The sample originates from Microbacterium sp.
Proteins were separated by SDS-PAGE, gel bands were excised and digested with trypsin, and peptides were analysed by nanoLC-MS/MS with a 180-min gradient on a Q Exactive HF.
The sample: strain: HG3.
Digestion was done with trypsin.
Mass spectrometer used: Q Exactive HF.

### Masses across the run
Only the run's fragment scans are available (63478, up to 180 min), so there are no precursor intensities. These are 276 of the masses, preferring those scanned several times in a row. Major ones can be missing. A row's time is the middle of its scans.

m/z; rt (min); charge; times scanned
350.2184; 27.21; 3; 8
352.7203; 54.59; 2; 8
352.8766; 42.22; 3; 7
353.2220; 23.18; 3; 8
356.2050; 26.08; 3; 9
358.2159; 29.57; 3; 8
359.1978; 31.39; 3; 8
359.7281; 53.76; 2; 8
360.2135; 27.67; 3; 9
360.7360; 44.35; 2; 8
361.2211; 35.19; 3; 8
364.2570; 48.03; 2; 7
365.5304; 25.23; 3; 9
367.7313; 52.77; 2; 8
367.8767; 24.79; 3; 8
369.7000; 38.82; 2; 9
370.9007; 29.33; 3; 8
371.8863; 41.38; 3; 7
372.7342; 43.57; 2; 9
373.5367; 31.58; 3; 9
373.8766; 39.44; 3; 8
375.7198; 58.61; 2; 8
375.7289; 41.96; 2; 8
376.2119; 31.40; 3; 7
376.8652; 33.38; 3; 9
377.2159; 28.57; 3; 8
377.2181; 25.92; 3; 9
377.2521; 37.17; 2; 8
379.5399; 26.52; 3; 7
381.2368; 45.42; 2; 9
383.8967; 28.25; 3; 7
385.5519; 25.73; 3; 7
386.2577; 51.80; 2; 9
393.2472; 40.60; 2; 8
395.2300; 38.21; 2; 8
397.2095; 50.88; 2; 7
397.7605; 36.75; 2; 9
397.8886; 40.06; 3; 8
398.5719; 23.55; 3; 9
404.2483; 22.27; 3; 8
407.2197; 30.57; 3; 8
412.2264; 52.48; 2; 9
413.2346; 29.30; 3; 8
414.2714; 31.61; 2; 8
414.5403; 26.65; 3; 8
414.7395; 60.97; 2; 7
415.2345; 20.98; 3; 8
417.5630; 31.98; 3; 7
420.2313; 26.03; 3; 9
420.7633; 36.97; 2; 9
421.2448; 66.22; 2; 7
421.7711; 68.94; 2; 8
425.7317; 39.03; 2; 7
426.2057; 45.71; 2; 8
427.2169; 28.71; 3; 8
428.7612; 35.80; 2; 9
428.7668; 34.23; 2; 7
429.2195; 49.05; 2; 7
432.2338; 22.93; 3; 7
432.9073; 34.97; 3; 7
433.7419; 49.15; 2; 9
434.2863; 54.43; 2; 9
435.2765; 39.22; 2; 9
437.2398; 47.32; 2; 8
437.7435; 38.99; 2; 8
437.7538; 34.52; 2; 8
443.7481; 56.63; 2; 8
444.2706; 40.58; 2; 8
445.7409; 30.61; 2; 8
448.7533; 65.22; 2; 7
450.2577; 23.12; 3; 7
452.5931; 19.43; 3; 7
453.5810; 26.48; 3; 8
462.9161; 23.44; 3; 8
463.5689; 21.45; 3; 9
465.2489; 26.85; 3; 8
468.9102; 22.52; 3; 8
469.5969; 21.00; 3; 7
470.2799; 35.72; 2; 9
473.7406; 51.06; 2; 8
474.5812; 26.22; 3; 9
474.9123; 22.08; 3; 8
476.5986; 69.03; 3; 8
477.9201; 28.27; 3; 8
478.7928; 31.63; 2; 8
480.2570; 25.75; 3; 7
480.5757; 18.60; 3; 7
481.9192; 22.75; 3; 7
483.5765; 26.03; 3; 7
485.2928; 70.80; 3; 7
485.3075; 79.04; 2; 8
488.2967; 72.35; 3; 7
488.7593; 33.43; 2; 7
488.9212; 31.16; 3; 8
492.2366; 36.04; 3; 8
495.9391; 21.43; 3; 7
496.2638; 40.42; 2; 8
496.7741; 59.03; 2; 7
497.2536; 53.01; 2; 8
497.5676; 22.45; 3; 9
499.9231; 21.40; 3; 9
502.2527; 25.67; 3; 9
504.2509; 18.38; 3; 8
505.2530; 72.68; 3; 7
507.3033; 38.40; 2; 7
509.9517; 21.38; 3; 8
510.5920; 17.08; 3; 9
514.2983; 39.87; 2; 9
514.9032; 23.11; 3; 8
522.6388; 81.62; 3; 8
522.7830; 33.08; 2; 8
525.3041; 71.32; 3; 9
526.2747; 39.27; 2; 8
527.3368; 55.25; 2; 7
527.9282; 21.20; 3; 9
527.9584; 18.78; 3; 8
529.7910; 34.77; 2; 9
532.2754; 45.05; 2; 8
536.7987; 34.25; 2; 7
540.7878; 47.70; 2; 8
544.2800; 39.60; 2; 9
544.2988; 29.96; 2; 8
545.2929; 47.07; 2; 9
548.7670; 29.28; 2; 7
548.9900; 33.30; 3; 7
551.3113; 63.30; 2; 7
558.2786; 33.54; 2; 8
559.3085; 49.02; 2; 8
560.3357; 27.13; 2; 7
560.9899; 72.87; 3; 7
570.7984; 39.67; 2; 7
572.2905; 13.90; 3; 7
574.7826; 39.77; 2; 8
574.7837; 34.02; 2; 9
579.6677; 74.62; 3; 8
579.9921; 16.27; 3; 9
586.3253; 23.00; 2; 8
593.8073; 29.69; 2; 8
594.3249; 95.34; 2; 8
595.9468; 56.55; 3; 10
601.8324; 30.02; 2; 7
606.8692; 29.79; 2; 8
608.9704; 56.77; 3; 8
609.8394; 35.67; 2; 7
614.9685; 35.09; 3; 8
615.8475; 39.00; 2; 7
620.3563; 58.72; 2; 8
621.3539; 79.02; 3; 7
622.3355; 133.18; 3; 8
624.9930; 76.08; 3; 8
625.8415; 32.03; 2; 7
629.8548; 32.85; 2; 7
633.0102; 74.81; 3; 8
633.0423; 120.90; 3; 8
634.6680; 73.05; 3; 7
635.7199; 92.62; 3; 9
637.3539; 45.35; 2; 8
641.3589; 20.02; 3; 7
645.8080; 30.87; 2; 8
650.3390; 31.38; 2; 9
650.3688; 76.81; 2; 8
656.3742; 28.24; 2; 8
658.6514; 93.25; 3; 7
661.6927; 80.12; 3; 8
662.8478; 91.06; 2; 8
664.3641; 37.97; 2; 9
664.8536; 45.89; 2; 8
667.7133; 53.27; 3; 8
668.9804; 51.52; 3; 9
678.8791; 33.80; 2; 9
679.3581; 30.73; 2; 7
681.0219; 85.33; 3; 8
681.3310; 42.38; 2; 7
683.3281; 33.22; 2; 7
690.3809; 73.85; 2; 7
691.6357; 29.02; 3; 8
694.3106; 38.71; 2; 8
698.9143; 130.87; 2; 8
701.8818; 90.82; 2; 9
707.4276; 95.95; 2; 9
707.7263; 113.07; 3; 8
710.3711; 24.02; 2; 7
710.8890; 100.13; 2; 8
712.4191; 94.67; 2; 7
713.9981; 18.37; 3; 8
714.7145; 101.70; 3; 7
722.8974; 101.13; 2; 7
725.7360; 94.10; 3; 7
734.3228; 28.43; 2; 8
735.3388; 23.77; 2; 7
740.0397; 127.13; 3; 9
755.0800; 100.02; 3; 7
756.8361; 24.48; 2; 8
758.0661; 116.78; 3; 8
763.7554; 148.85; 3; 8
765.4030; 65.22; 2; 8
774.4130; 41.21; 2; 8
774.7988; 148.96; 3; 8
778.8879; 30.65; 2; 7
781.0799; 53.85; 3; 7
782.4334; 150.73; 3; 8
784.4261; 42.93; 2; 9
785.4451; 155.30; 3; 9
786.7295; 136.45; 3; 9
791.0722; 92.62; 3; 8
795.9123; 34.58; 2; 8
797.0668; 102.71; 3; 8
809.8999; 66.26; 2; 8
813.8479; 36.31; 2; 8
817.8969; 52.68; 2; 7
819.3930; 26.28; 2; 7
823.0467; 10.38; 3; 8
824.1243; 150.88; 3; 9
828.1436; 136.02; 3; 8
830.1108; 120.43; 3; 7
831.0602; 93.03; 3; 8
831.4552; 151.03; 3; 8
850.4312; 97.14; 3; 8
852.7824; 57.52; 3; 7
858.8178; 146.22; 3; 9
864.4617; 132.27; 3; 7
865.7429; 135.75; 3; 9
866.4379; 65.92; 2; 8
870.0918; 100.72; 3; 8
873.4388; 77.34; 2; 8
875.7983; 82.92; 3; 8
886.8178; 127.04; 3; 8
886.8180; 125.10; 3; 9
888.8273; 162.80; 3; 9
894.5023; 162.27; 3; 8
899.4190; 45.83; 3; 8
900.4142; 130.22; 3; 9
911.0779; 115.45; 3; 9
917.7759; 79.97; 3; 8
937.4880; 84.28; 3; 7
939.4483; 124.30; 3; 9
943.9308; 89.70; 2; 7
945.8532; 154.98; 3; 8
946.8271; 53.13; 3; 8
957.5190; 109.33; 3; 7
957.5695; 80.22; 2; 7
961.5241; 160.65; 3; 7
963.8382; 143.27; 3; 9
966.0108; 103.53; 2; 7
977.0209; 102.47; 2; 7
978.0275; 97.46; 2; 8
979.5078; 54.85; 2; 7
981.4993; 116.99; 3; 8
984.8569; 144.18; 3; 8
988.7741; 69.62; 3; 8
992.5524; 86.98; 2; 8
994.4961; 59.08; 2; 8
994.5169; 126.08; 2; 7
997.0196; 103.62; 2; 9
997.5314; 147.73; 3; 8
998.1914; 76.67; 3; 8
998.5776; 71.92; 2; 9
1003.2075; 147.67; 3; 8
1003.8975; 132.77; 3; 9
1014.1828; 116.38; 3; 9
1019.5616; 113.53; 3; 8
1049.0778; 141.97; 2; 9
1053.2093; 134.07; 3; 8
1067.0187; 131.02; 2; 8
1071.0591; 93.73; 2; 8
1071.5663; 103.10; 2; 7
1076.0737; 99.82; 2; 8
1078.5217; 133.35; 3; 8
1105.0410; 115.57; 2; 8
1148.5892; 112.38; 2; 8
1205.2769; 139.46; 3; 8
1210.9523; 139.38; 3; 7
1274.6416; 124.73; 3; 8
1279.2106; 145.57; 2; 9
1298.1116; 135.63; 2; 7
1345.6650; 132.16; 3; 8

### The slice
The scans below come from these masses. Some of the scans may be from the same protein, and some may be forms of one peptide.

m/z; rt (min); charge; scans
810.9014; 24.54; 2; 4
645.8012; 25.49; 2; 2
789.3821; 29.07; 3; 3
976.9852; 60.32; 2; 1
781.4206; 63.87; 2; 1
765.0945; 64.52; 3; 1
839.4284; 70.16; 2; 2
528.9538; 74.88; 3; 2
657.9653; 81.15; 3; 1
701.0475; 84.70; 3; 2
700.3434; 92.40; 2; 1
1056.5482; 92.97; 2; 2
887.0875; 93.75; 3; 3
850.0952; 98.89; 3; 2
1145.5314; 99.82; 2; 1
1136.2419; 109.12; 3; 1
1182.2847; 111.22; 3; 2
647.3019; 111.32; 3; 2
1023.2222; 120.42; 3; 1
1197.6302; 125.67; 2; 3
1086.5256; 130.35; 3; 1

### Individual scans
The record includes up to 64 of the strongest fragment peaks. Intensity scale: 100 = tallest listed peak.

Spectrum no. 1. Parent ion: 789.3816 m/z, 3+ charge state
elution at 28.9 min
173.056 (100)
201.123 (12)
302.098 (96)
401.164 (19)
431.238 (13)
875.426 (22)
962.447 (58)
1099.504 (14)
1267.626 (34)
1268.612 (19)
Labelled peaks: 431.238 (y(5)) | 875.426 (y(9)) | 962.447 (y(10) +S) | 1099.504 (y(11) +H) | 173.056 (b(2) +GD) | 302.098 (b(3) +E) | 401.164 (b(4) +V) | 1267.626 (b(12)) | 201.123 (int(VT))
Assignment: GDEVTGVIRNPEHSSEVEAGGAR (good, 90%)

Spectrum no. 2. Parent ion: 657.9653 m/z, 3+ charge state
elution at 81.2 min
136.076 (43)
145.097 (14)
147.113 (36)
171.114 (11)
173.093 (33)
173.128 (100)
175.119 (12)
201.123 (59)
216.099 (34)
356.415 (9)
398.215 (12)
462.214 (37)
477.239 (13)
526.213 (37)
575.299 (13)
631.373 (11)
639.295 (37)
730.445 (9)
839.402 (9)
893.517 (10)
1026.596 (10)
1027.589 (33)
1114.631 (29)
Labelled peaks: 175.119 (y(1) +R) | 526.213 (y(4) +GM(ox)M(ox)) | 639.295 (y(5) +L) | 173.093 (b(2) +TA) | 462.214 (y(4)-CH4SO) | 575.299 (y(5)-CH4SO) | 145.097 (a(2))
Assignment: TAVDGINDMSESLLGM(ox)M(ox)R (good, 90%)
From: WXG100 family type VII secretion target (MLI01_16300, A0A4Y4B7P8, Microbacterium maritypicum)

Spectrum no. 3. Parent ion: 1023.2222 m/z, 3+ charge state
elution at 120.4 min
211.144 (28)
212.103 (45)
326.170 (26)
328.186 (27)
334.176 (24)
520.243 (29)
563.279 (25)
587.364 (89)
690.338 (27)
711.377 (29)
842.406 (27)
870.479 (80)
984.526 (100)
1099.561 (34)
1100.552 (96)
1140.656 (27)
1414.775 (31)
Labelled peaks: 870.479 (y(15)(2+)) | 984.526 (y(17)(2+) +DL) | 211.144 (b(2) +IP) | 326.170 (b(3) +D) | 334.176 (int(GYL))
Assignment: IPDAGYLAWIDLTALEWGDNPARRILK (tentative, 55%); something else (tentative, 45%)

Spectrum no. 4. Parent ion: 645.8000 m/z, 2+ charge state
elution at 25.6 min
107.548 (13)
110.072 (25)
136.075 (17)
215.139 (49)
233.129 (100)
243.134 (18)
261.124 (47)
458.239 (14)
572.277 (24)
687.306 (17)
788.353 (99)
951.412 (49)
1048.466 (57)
Labelled peaks: 458.239 (y(4)) | 572.277 (y(5) +N) | 687.306 (y(6) +D) | 788.353 (y(7) +T) | 951.412 (y(8) +Y) | 1048.466 (y(9) +P) | 243.134 (b(2) +LE) | 215.139 (a(2)) | 233.129 (int(PY-CO)) | 261.124 (int(PY)) | 136.075 (imm(Y))
Assignment: LEPYTDNPEGR (firm, 99%)

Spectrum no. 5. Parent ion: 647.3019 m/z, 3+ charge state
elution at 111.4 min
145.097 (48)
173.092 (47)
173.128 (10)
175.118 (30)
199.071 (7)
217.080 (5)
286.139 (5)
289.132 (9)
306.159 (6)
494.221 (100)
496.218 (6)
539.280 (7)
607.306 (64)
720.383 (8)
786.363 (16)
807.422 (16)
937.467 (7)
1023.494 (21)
Compared with scan 2, this peptide measures about 31.99 Da lighter. Shared peaks include that scan's b(2) and y(1). Moved by the same mass: that scan's y(4) to 494.221, y(5) to 607.306.
Labelled peaks: 175.118 (y(1) +R) | 306.159 (y(2) +M) | 494.221 (y(4) +GM) | 607.306 (y(5) +L) | 720.383 (y(6) +L) | 807.422 (y(7) +S) | 1023.494 (y(9) +SE) | 173.092 (b(2) +TA) | 786.363 (b(8)) | 289.132 (y(2)-NH3) | 539.280 (b(6)-H2O) | 145.097 (a(2)) | 199.071 (int(SE-H2O)) | 217.080 (int(SE)) | 286.139 (int(AVD))
Assignment: TAVDGINDMSESLLGMMR (firm, 99%)
From: WXG100 family type VII secretion target (MLI01_16300, A0A4Y4B7P8, Microbacterium maritypicum)

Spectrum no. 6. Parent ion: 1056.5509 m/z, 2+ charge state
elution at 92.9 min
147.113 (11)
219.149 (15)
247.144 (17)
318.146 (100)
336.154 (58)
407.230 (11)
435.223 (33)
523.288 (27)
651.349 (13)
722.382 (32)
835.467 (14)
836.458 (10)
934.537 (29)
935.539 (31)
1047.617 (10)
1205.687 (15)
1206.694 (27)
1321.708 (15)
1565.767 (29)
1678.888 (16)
Labelled peaks: 147.113 (y(1) +K) | 523.288 (y(4) +YNV) | 651.349 (y(5) +Q) | 722.382 (y(6) +A) | 835.467 (y(7) +L) | 934.537 (y(8) +V) | 1047.617 (y(9) +I) | 1205.687 (y(11) +GT) | 336.154 (b(3) +STF) | 435.223 (b(4) +V) | 318.146 (b(3)-H2O) | 407.230 (a(4)) | 219.149 (int(FV-CO)) | 247.144 (int(FV)) | 935.539 (y(8) 13C)
Assignment: STFVLDEDGTIVLAQYNVK (firm, 99%)

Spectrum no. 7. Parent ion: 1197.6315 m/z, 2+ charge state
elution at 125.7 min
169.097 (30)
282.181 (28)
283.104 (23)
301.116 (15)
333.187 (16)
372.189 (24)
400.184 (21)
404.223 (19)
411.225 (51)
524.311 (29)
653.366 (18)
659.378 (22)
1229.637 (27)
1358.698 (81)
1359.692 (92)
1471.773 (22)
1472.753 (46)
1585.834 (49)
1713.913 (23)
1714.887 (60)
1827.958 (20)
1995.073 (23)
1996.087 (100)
Labelled peaks: 333.187 (y(3) +SAR) | 404.223 (y(4) +A) | 659.378 (y(7) +AAL) | 1229.637 (y(12)) | 1358.698 (y(13) +E) | 1471.773 (y(14) +I) | 1713.913 (y(16) +EL) | 1995.073 (y(19) +PAI) | 301.116 (b(4)) | 400.184 (b(5) +V) | 283.104 (b(4)-H2O) | 372.189 (a(5)) | 282.181 (int(PAI)) | 411.225 (int(PAIE)) | 524.311 (int(PAIEL)) | 1359.692 (y(13) 13C)
Assignment: EGGGVPAIELIENEDIVAALASAR (good, 90%)

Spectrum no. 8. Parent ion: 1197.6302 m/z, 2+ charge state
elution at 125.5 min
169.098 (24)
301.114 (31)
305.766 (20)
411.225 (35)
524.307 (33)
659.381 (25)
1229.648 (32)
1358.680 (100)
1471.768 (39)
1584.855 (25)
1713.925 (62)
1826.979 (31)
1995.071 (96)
The same precursor as scan 7 and at about the same time. Shared peaks include that scan's b(4), y(7), y(12), y(13), y(14) and y(19).
Labelled peaks: 659.381 (y(7)) | 1229.648 (y(12)) | 1358.680 (y(13) +E) | 1471.768 (y(14) +I) | 1584.855 (y(15) +L) | 1826.979 (y(17) +IE) | 1995.071 (y(19) +PA) | 301.114 (b(4)) | 169.098 (int(PA)) | 411.225 (int(PAIE)) | 524.307 (int(PAIEL))
Assignment: EGGGVPAIELIENEDIVAALASAR (fair, 65%); EGGGVPAIELIENEDIVASLAAAR (speculative, 25%)
More than one peptide fits the precursor and some of the fragments.

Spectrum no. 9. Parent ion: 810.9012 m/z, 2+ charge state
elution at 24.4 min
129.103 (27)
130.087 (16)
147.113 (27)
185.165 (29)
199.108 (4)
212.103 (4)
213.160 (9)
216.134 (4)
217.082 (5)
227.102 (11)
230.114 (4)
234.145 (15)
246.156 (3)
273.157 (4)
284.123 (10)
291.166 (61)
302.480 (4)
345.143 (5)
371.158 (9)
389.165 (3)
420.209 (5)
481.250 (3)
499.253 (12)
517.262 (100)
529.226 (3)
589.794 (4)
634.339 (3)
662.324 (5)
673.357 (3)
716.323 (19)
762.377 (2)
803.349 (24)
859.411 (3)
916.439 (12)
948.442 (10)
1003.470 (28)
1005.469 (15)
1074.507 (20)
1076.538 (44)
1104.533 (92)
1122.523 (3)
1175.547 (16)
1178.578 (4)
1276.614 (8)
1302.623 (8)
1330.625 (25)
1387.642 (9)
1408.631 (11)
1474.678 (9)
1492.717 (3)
Labelled peaks: 147.113 (y(1) +K) | 234.145 (y(2) +S) | 291.166 (y(3) +G) | 420.209 (y(4) +E) | 517.262 (y(5) +P) | 673.357 (y(7) +GV) | 859.411 (y(9) +GE) | 1178.578 (y(11) +YR) | 589.794 (y(11)(2+)) | 1408.631 (y(13) +DD) | 213.160 (b(2) +LV) | 762.377 (b(6)) | 948.442 (b(8) +GE) | 1005.469 (b(9) +G) | 1104.533 (b(10) +V) | 1330.625 (b(12) +PE) | 1387.642 (b(13) +G) | 1474.678 (b(14) +S) | 129.103 (y(1)-H2O) | 130.087 (y(1)-NH3) | 216.134 (y(2)-H2O) | 273.157 (y(3)-H2O) | 499.253 (y(5)-H2O) | 185.165 (a(2)) | 1076.538 (a(10)) | 1302.623 (a(12)) | 199.108 (int(PE-CO)) | 227.102 (int(PE)) | 284.123 (int(PEG)) | 371.158 (int(PEGS))
Assignment: LVDDYRGEGVPEGSK (firm, 99%)
Looks chimeric with: SEQTTASLSPEDEAR [z=2] - 217.082 (b(2)) | 246.156 (y(2)) | 345.143 (b(3)) | 716.323 (y(6)) | 803.349 (y(7)) | 916.439 (y(8)) | 1003.470 (y(9)) | 1074.507 (y(10)) | 1175.547 (y(11))

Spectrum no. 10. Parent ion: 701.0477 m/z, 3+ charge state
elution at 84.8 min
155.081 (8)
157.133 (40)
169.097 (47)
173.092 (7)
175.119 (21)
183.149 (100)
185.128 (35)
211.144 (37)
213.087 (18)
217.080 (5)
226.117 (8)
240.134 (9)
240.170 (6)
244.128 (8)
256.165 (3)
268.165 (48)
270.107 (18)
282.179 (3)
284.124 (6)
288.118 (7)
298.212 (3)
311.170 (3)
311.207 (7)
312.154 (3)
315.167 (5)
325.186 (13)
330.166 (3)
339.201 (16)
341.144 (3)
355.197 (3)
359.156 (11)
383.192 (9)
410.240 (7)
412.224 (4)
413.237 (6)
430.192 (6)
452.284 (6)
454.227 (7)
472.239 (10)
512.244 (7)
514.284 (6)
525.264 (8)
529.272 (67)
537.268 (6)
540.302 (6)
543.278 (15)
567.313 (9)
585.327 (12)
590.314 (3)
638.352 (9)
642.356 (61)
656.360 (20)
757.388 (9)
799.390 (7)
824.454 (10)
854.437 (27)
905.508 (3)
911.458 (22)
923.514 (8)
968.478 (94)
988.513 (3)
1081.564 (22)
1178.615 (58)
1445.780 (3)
Labelled peaks: 175.119 (y(1) +R) | 529.272 (y(4) +PQE) | 642.356 (y(5) +L) | 757.388 (y(6) +D) | 854.437 (y(7) +P) | 911.458 (y(8) +G) | 968.478 (y(9) +G) | 1081.564 (y(10) +L) | 1178.615 (y(11) +P) | 1445.780 (y(14) +PAV) | 185.128 (b(2) +AL) | 298.212 (b(3) +L) | 413.237 (b(4) +D) | 514.284 (b(5) +T) | 585.327 (b(6) +A) | 656.360 (b(7) +A) | 824.454 (b(9) +PA) | 923.514 (b(10) +V) | 512.244 (y(4)-NH3) | 567.313 (b(6)-H2O) | 638.352 (b(7)-H2O) | 905.508 (b(10)-H2O) | 157.133 (a(2)) | 155.081 (int(GP)) | 169.097 (int(AP)) | 173.092 (int(TA)) | 183.149 (int(PL-CO)) | 211.144 (int(PL)) | 213.087 (int(PD)) | 217.080 (int(DT)) | 226.117 (int(PQ)) | 240.134 (int(AAP)) | 244.128 (int(TAA)) | 268.165 (int(PAV)) | 270.107 (int(GPD)) | 288.118 (int(DTA)) | 311.170 (int(AAPA)) | 312.154 (int(LDT-H2O)) | 325.186 (int(PLGG)) | 330.166 (int(LDT)) | 339.201 (int(LPQ)) | 359.156 (int(DTAA)) | 383.192 (int(GPDL)) | 454.227 (int(DLPQ)) | 537.268 (int(PLGGPD))
Assignment: ALLDTAAPAVPLGGPDLPQER (firm, 99%)

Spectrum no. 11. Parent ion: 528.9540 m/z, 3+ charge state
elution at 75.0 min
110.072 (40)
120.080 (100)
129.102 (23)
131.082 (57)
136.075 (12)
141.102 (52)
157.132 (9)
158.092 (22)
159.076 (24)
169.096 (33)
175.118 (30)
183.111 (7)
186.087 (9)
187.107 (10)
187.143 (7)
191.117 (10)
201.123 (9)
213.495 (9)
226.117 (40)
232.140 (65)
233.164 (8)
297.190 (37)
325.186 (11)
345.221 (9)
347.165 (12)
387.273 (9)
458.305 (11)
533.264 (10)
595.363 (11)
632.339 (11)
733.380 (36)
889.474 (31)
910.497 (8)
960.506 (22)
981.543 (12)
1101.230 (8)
Labelled peaks: 175.118 (y(1) +R) | 232.140 (y(2) +G) | 345.221 (y(3) +I) | 458.305 (y(4) +I) | 595.363 (y(5) +H) | 910.497 (y(8) +DTV) | 981.543 (y(9) +A) | 159.076 (b(2) +SA) | 158.092 (y(1)-NH3) | 131.082 (a(2)) | 183.111 (int(TV-H2O)) | 186.087 (int(AN)) | 201.123 (int(TV)) | 110.072 (imm(H)) | 120.080 (imm(F))
Assignment: SANAFLADTVHIIGR (firm, 99%)
From: rRNA methyltransferase (MLI01_30510, A0A4Y4B9C5, Microbacterium maritypicum)

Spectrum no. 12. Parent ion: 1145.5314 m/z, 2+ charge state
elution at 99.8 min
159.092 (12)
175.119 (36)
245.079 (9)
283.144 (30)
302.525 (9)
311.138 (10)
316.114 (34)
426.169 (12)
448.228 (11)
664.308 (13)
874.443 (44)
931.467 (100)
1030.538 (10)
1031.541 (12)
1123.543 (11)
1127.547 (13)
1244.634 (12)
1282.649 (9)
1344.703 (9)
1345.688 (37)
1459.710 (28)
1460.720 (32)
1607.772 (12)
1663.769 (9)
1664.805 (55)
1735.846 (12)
Labelled peaks: 175.119 (y(1) +R) | 448.228 (y(3) +SW) | 664.308 (y(5) +SE) | 874.443 (y(7) +PL) | 931.467 (y(8) +G) | 1030.538 (y(9) +V) | 1244.634 (y(11) +VN(deam)) | 1345.688 (y(12) +T) | 1460.720 (y(13) +D) | 1607.772 (y(14) +F) | 1664.805 (y(15) +G) | 1735.846 (y(16) +A) | 311.138 (b(2) +FY) | 426.169 (b(3) +D) | 1127.547 (y(10)-H2O) | 283.144 (a(2)) | 245.079 (int(DE)) | 316.114 (int(DEA)) | 159.092 (imm(W)) | 1031.541 (y(9) 13C)
Assignment: FYDEAGFDTVN(deam)VGPLSESWR (good, 90%)
From: a variant or close relative of NADP oxidoreductase (F6W70_12680, A0AAD3X0W4, Microbacterium maritypicum)

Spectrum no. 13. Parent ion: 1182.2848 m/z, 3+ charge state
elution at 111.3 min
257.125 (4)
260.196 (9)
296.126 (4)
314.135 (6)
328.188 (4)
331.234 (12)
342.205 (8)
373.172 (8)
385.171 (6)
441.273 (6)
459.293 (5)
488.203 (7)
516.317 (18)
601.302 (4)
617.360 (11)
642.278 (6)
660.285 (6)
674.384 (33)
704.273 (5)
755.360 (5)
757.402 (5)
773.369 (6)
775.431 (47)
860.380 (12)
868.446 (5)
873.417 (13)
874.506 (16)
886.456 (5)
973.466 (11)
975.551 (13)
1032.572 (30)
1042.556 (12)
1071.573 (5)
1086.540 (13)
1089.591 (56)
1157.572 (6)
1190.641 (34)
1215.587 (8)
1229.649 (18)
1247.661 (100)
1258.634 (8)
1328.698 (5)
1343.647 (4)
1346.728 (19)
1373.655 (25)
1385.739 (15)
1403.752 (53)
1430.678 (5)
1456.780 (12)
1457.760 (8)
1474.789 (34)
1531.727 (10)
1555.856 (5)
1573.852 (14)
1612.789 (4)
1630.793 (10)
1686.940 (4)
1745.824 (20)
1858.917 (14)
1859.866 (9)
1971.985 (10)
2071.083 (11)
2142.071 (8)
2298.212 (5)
Labelled peaks: 260.196 (y(2) +LK) | 331.234 (y(3) +A) | 459.293 (y(4) +Q) | 516.317 (y(5) +G) | 617.360 (y(6) +T) | 674.384 (y(7) +G) | 775.431 (y(8) +T) | 874.506 (y(9) +V) | 975.551 (y(10) +T) | 1032.572 (y(11) +G) | 1089.591 (y(12) +G) | 1190.641 (y(13) +T) | 1247.661 (y(14) +G) | 1346.728 (y(15) +V) | 1403.752 (y(16) +G) | 1474.789 (y(17) +A) | 1573.852 (y(18) +V) | 1686.940 (y(19) +L) | 660.285 (b(6)) | 773.369 (b(7) +I) | 886.456 (b(8) +L) | 1042.556 (b(9) +R) | 1157.572 (b(10) +D) | 1258.634 (b(11) +T) | 1373.655 (b(12) +D) | 1430.678 (b(13) +G) | 1531.727 (b(14) +T) | 1630.793 (b(15) +V) | 1745.824 (b(16) +D) | 873.417 (b(16)(2+)) | 1858.917 (b(17) +I) | 1971.985 (b(18) +L) | 1071.573 (y(12)-H2O) | 1229.649 (y(14)-H2O) | 1385.739 (y(16)-H2O) | 1456.780 (y(17)-H2O) | 1457.760 (y(17)-NH3) | 1555.856 (y(18)-H2O) | 314.135 (b(3)-H2O) | 385.171 (b(4)-H2O) | 642.278 (b(6)-H2O) | 755.360 (b(7)-H2O) | 868.446 (b(8)-H2O) | 1612.789 (b(15)-H2O) | 257.125 (int(GQA)) | 328.188 (int(VDI)) | 342.205 (int(DIL)) | 373.172 (int(DGTV)) | 441.273 (int(VDIL))
Assignment: ETTAQEILRDTDGTVDILVAGVGTGGTVTGTGQALK (firm, 99%)

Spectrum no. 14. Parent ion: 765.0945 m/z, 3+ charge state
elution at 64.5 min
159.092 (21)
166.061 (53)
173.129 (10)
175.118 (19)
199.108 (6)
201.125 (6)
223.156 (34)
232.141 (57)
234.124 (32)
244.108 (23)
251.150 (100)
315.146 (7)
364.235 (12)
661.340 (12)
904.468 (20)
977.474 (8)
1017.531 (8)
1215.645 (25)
Labelled peaks: 175.118 (y(1) +R) | 232.141 (y(2) +G) | 661.340 (y(5) +WKD) | 251.150 (b(2) +IH) | 364.235 (b(3) +L) | 223.156 (a(2)) | 173.129 (int(TV-CO)) | 201.125 (int(TV)) | 159.092 (imm(W))
Assignment: IHLAYRPGVPLVDTVWKDGR with an M+1 precursor (good, 90%)

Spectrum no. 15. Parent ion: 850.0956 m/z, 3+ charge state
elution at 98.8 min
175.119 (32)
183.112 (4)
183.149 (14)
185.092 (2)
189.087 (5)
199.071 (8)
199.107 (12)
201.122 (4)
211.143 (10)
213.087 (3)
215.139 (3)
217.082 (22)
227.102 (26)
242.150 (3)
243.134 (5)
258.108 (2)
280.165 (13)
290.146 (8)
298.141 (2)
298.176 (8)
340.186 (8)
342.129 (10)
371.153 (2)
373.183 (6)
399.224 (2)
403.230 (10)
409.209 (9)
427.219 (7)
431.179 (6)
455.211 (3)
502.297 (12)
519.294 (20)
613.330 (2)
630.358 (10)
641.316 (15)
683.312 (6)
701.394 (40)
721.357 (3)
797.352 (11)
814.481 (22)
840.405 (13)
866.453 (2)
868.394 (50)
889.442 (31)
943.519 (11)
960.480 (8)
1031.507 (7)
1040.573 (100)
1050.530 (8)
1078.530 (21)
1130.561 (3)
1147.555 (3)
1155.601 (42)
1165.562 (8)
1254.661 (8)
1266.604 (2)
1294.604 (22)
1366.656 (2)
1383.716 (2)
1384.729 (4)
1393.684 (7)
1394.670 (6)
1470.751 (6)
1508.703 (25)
Labelled peaks: 175.119 (y(1) +R) | 290.146 (y(2) +D) | 403.230 (y(3) +L) | 502.297 (y(4) +V) | 630.358 (y(5) +Q) | 701.394 (y(6) +A) | 814.481 (y(7) +I) | 943.519 (y(8) +E) | 1040.573 (y(9) +P) | 1155.601 (y(10) +D) | 1254.661 (y(11) +V) | 1383.716 (y(12) +E) | 1470.751 (y(13) +S) | 217.082 (b(2) +TD) | 373.183 (b(3) +R) | 683.312 (b(5) +YF) | 797.352 (b(6) +N) | 868.394 (b(7) +A) | 1078.530 (b(9) +PL) | 1165.562 (b(10) +S) | 1294.604 (b(11) +E) | 1393.684 (b(12) +V) | 1508.703 (b(13) +D) | 613.330 (y(5)-NH3) | 199.071 (b(2)-H2O) | 1147.555 (b(10)-H2O) | 189.087 (a(2)) | 840.405 (a(7)) | 1050.530 (a(9)) | 1266.604 (a(11)) | 183.112 (int(LS-H2O)) | 183.149 (int(PL-CO)) | 185.092 (int(DP-CO)) | 199.107 (int(PE-CO)) | 201.122 (int(LS)) | 211.143 (int(PL)) | 213.087 (int(DP)) | 215.139 (int(EI-CO)) | 227.102 (int(PE)) | 243.134 (int(EI)) | 280.165 (int(PLS-H2O)) | 298.176 (int(PLS)) | 340.186 (int(PEI)) | 342.129 (int(DPE)) | 427.219 (int(PLSE)) | 431.179 (int(SEVD)) | 455.211 (int(DPEI)) | 641.316 (int(PLSEVD))
Assignment: TDRYFNAPLSEVDPEIAQVLDR (firm, 99%)
Looks chimeric with: GALEEAGALEYTTIVAAPASDPAGFK [z=3] - 242.150 (b(3)) | 519.294 (y(5)) | 721.357 (y(7)) | 889.442 (y(9)) | 960.480 (y(10))

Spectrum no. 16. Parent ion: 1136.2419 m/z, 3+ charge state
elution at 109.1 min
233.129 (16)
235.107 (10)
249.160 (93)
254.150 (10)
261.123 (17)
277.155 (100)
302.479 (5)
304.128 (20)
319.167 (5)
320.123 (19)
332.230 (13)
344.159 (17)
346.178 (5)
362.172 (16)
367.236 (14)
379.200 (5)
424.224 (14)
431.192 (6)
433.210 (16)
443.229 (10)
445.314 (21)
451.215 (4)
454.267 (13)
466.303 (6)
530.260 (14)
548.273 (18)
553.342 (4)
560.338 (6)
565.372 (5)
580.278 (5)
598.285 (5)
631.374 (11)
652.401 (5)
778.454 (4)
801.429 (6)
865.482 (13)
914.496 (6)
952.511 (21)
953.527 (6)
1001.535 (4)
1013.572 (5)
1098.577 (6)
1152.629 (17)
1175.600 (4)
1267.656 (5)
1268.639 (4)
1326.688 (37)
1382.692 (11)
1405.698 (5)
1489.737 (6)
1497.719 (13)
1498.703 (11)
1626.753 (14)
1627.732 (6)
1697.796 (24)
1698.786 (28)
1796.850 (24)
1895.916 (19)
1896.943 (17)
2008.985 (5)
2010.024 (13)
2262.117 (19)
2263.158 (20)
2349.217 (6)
Labelled peaks: 332.230 (y(3) +KGK) | 445.314 (y(4) +L) | 560.338 (y(5) +D) | 631.374 (y(6) +A) | 778.454 (y(7) +F) | 865.482 (y(8) +S) | 952.511 (y(9) +S) | 1152.629 (y(11) +SI) | 1267.656 (y(12) +D) | 1382.692 (y(13) +D) | 1497.719 (y(14) +D) | 1626.753 (y(15) +E) | 1697.796 (y(16) +A) | 1796.850 (y(17) +V) | 1895.916 (y(18) +V) | 2008.985 (y(19) +I) | 2262.117 (y(22) +PGV) | 2349.217 (y(23) +S) | 277.155 (b(2) +YL) | 424.224 (b(3) +F) | 598.285 (b(5) +SS) | 580.278 (b(5)-H2O) | 249.160 (a(2)) | 233.129 (int(PY-CO)) | 235.107 (int(FS)) | 254.150 (int(PGV)) | 261.123 (int(PY)) | 344.159 (int(PYT-H2O)) | 362.172 (int(PYT)) | 367.236 (int(PGVI)) | 466.303 (int(PGVIV)) | 548.273 (int(PYTVS)) | 565.372 (int(PGVIVV)) | 1698.786 (y(16) 13C)
Assignment: YLFSSPYTVSPGVIVVAEDDDSISSFADLKGK (firm, 99%)

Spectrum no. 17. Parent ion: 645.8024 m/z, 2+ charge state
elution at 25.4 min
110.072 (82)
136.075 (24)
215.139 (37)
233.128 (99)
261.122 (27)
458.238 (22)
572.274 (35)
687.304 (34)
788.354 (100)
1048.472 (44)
The same precursor as scan 4 and at about the same time. Shared peaks include scan 4's y(4), y(5), y(6), y(7) and y(9).
Labelled peaks: 458.238 (y(4)) | 572.274 (y(5) +N) | 687.304 (y(6) +D) | 788.354 (y(7) +T) | 1048.472 (y(9) +PY) | 215.139 (a(2)) | 233.128 (int(PY-CO)) | 261.122 (int(PY)) | 136.075 (imm(Y))
Assignment: LEPYTDNPEGR (firm, 99%)

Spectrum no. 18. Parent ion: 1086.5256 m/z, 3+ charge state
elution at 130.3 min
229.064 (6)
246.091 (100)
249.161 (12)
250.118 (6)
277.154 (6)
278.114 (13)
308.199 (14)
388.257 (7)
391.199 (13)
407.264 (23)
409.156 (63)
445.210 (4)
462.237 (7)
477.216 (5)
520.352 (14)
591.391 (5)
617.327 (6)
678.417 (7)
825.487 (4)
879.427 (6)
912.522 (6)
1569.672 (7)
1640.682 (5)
Labelled peaks: 388.257 (y(4)) | 617.327 (y(6) +ND) | 879.427 (y(8) +FD) | 1569.672 (y(14)) | 246.091 (b(2) +MN) | 409.156 (b(3) +Y) | 229.064 (b(2)-NH3) | 249.161 (int(YL-CO)) | 250.118 (int(NY-CO)) | 277.154 (int(YL)) | 278.114 (int(NY)) | 308.199 (int(PPL)) | 391.199 (int(NYL)) | 407.264 (int(PPLV)) | 462.237 (int(NYLA)) | 520.352 (int(PPLVI)) | 591.391 (int(PPLVIA))
Assignment: MNYLASPPLVIAYALAGSM(ox)HFDFDNDALGK (tentative, 60%); something else (tentative, 40%)

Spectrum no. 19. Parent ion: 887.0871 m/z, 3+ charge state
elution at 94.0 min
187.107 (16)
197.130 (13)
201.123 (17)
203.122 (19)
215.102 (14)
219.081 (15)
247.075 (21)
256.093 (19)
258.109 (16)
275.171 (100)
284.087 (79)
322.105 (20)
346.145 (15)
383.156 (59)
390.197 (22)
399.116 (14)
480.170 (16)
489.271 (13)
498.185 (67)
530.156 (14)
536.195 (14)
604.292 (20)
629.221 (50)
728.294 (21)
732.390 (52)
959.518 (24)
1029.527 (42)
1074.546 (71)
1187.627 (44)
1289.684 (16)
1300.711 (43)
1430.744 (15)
Labelled peaks: -
Assignment: not identified

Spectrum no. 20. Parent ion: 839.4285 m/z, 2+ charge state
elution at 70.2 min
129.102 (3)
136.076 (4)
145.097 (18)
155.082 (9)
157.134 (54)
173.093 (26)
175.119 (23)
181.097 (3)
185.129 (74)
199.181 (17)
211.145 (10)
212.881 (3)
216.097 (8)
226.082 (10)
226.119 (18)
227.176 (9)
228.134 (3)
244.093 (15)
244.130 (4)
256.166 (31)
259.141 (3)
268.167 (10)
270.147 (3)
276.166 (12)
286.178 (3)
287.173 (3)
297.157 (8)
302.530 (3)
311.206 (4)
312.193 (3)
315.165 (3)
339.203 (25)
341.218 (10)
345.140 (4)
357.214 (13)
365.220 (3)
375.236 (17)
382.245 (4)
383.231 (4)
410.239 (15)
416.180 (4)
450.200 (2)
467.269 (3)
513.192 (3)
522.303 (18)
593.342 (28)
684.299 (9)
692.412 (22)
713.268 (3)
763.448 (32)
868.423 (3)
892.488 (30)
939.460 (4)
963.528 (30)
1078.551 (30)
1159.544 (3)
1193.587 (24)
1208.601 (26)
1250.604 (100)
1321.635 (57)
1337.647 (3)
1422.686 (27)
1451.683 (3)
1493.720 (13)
Labelled peaks: 175.119 (y(1) +R) | 276.166 (y(2) +T) | 375.236 (y(3) +V) | 522.303 (y(4) +F) | 593.342 (y(5) +A) | 692.412 (y(6) +V) | 763.448 (y(7) +A) | 892.488 (y(8) +E) | 963.528 (y(9) +A) | 1078.551 (y(10) +D) | 1193.587 (y(11) +D) | 1250.604 (y(12) +G) | 1321.635 (y(13) +A) | 1422.686 (y(14) +T) | 1493.720 (y(15) +A) | 185.129 (b(2) +AL) | 256.166 (b(3) +A) | 357.214 (b(4) +T) | 259.141 (y(2)-NH3) | 339.203 (b(4)-H2O) | 410.239 (b(5)-H2O) | 157.134 (a(2)) | 145.097 (int(AT-CO)) | 155.082 (int(AT-H2O)) | 173.093 (int(AT)) | 226.119 (int(ATA-H2O)) | 244.093 (int(AGD)) | 244.130 (int(ATA)) | 268.167 (int(LAT-H2O)) | 286.178 (int(LAT)) | 345.140 (int(TAGD))
Assignment: ALATAGDDAEAVAFVTR (firm, 99%)
From: NADP oxidoreductase (F6W70_12680, A0AAD3X0W4, Microbacterium maritypicum)

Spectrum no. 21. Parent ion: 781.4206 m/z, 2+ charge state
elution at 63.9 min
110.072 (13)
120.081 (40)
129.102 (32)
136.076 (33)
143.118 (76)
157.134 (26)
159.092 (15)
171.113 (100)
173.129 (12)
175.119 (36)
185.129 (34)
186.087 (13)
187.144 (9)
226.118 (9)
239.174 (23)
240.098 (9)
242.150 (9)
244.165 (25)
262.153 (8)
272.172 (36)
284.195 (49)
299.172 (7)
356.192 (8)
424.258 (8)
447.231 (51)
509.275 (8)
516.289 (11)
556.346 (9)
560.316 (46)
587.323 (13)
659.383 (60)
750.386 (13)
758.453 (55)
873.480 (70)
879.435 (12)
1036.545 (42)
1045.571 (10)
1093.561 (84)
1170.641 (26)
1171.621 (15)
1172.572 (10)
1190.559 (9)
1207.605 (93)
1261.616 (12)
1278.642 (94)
Labelled peaks: 175.119 (y(1) +R) | 262.153 (y(2) +S) | 447.231 (y(4) +AN) | 560.316 (y(5) +I) | 659.383 (y(6) +V) | 758.453 (y(7) +V) | 873.480 (y(8) +D) | 1036.545 (y(9) +Y) | 1093.561 (y(10) +G) | 1207.605 (y(11) +N) | 1278.642 (y(12) +A) | 171.113 (b(2) +VA) | 284.195 (b(3) +I) | 1261.616 (y(12)-NH3) | 509.275 (b(6)-NH3) | 143.118 (a(2)) | 157.134 (int(AI-CO)) | 185.129 (int(AI)) | 186.087 (int(AN)) | 299.172 (int(IAN)) | 356.192 (int(IANG)) | 136.076 (imm(Y))
Assignment: VAIANGYDVVIANSR (firm, 99%)
From: NADP oxidoreductase (F6W70_12680, A0AAD3X0W4, Microbacterium maritypicum)

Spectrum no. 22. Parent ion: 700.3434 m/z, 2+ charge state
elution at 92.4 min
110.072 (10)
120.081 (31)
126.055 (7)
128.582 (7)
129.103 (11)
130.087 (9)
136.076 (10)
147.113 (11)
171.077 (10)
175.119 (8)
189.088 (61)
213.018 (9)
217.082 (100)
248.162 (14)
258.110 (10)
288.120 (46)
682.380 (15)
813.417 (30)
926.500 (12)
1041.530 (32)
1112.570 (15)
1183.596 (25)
Labelled peaks: 147.113 (y(1) +K) | 248.162 (y(2) +T) | 682.380 (y(6)) | 813.417 (y(7) +M) | 926.500 (y(8) +L) | 1041.530 (y(9) +D) | 1112.570 (y(10) +A) | 1183.596 (y(11) +A) | 217.082 (b(2) +SE) | 288.120 (b(3) +A) | 129.103 (y(1)-H2O) | 130.087 (y(1)-NH3) | 189.088 (a(2)) | 258.110 (int(AAD)) | 120.081 (imm(F))
Assignment: SEAADLMSSFLTK (firm, 99%)

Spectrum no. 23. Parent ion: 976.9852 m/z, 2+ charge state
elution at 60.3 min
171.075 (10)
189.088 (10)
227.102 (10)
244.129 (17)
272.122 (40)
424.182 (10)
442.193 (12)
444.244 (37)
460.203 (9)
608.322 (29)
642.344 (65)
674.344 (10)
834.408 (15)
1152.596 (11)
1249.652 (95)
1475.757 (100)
Labelled peaks: 444.244 (y(4)) | 642.344 (y(6) +PT) | 1152.596 (y(11)) | 1249.652 (y(12) +P) | 1475.757 (y(14) +PE) | 189.088 (b(2) +ST) | 171.075 (b(2)-H2O) | 272.122 (b(3)-H2O) | 460.203 (b(5)-H2O) | 227.102 (int(PE)) | 608.322 (int(PPAGWV))
Assignment: STTSTPEPPAGWVPTPEAK (good, 90%)

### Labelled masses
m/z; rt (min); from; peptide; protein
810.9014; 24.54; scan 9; LVDDYRGEGVPEGSK; -
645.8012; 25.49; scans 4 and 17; LEPYTDNPEGR; -
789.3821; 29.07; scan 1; GDEVTGVIRNPEHSSEVEAGGAR; -
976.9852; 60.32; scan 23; STTSTPEPPAGWVPTPEAK; -
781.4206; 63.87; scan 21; VAIANGYDVVIANSR; NADP oxidoreductase (A0AAD3X0W4)
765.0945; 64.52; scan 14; IHLAYRPGVPLVDTVWKDGR with an M+1 precursor; -
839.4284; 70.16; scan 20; ALATAGDDAEAVAFVTR; NADP oxidoreductase (A0AAD3X0W4)
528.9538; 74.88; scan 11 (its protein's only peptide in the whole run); SANAFLADTVHIIGR; rRNA methyltransferase (A0A4Y4B9C5) (rests on one peptide)
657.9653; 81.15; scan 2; TAVDGINDMSESLLGM(ox)M(ox)R; WXG100 family type VII secretion target (A0A4Y4B7P8)
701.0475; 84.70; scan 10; ALLDTAAPAVPLGGPDLPQER; -
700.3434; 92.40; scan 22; SEAADLMSSFLTK; -
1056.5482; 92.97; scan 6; STFVLDEDGTIVLAQYNVK; -
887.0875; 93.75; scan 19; unknown; -
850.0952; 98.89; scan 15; TDRYFNAPLSEVDPEIAQVLDR; -
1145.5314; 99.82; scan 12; FYDEAGFDTVN(deam)VGPLSESWR; a variant or close relative of NADP oxidoreductase (A0AAD3X0W4)
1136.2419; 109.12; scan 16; YLFSSPYTVSPGVIVVAEDDDSISSFADLKGK; -
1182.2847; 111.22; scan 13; ETTAQEILRDTDGTVDILVAGVGTGGTVTGTGQALK; -
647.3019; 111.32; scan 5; TAVDGINDMSESLLGMMR; WXG100 family type VII secretion target (A0A4Y4B7P8)
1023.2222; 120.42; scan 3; IPDAGYLAWIDLTALEWGDNPARRILK (uncertain); -
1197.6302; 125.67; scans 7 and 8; EGGGVPAIELIENEDIVAALASAR; -
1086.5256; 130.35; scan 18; MNYLASPPLVIAYALAGSM(ox)HFDFDNDALGK (uncertain); -

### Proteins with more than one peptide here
- Scans 12, 20 and 21: 3 peptides of NADP oxidoreductase (F6W70_12680, A0AAD3X0W4, Microbacterium maritypicum) or of its close relatives.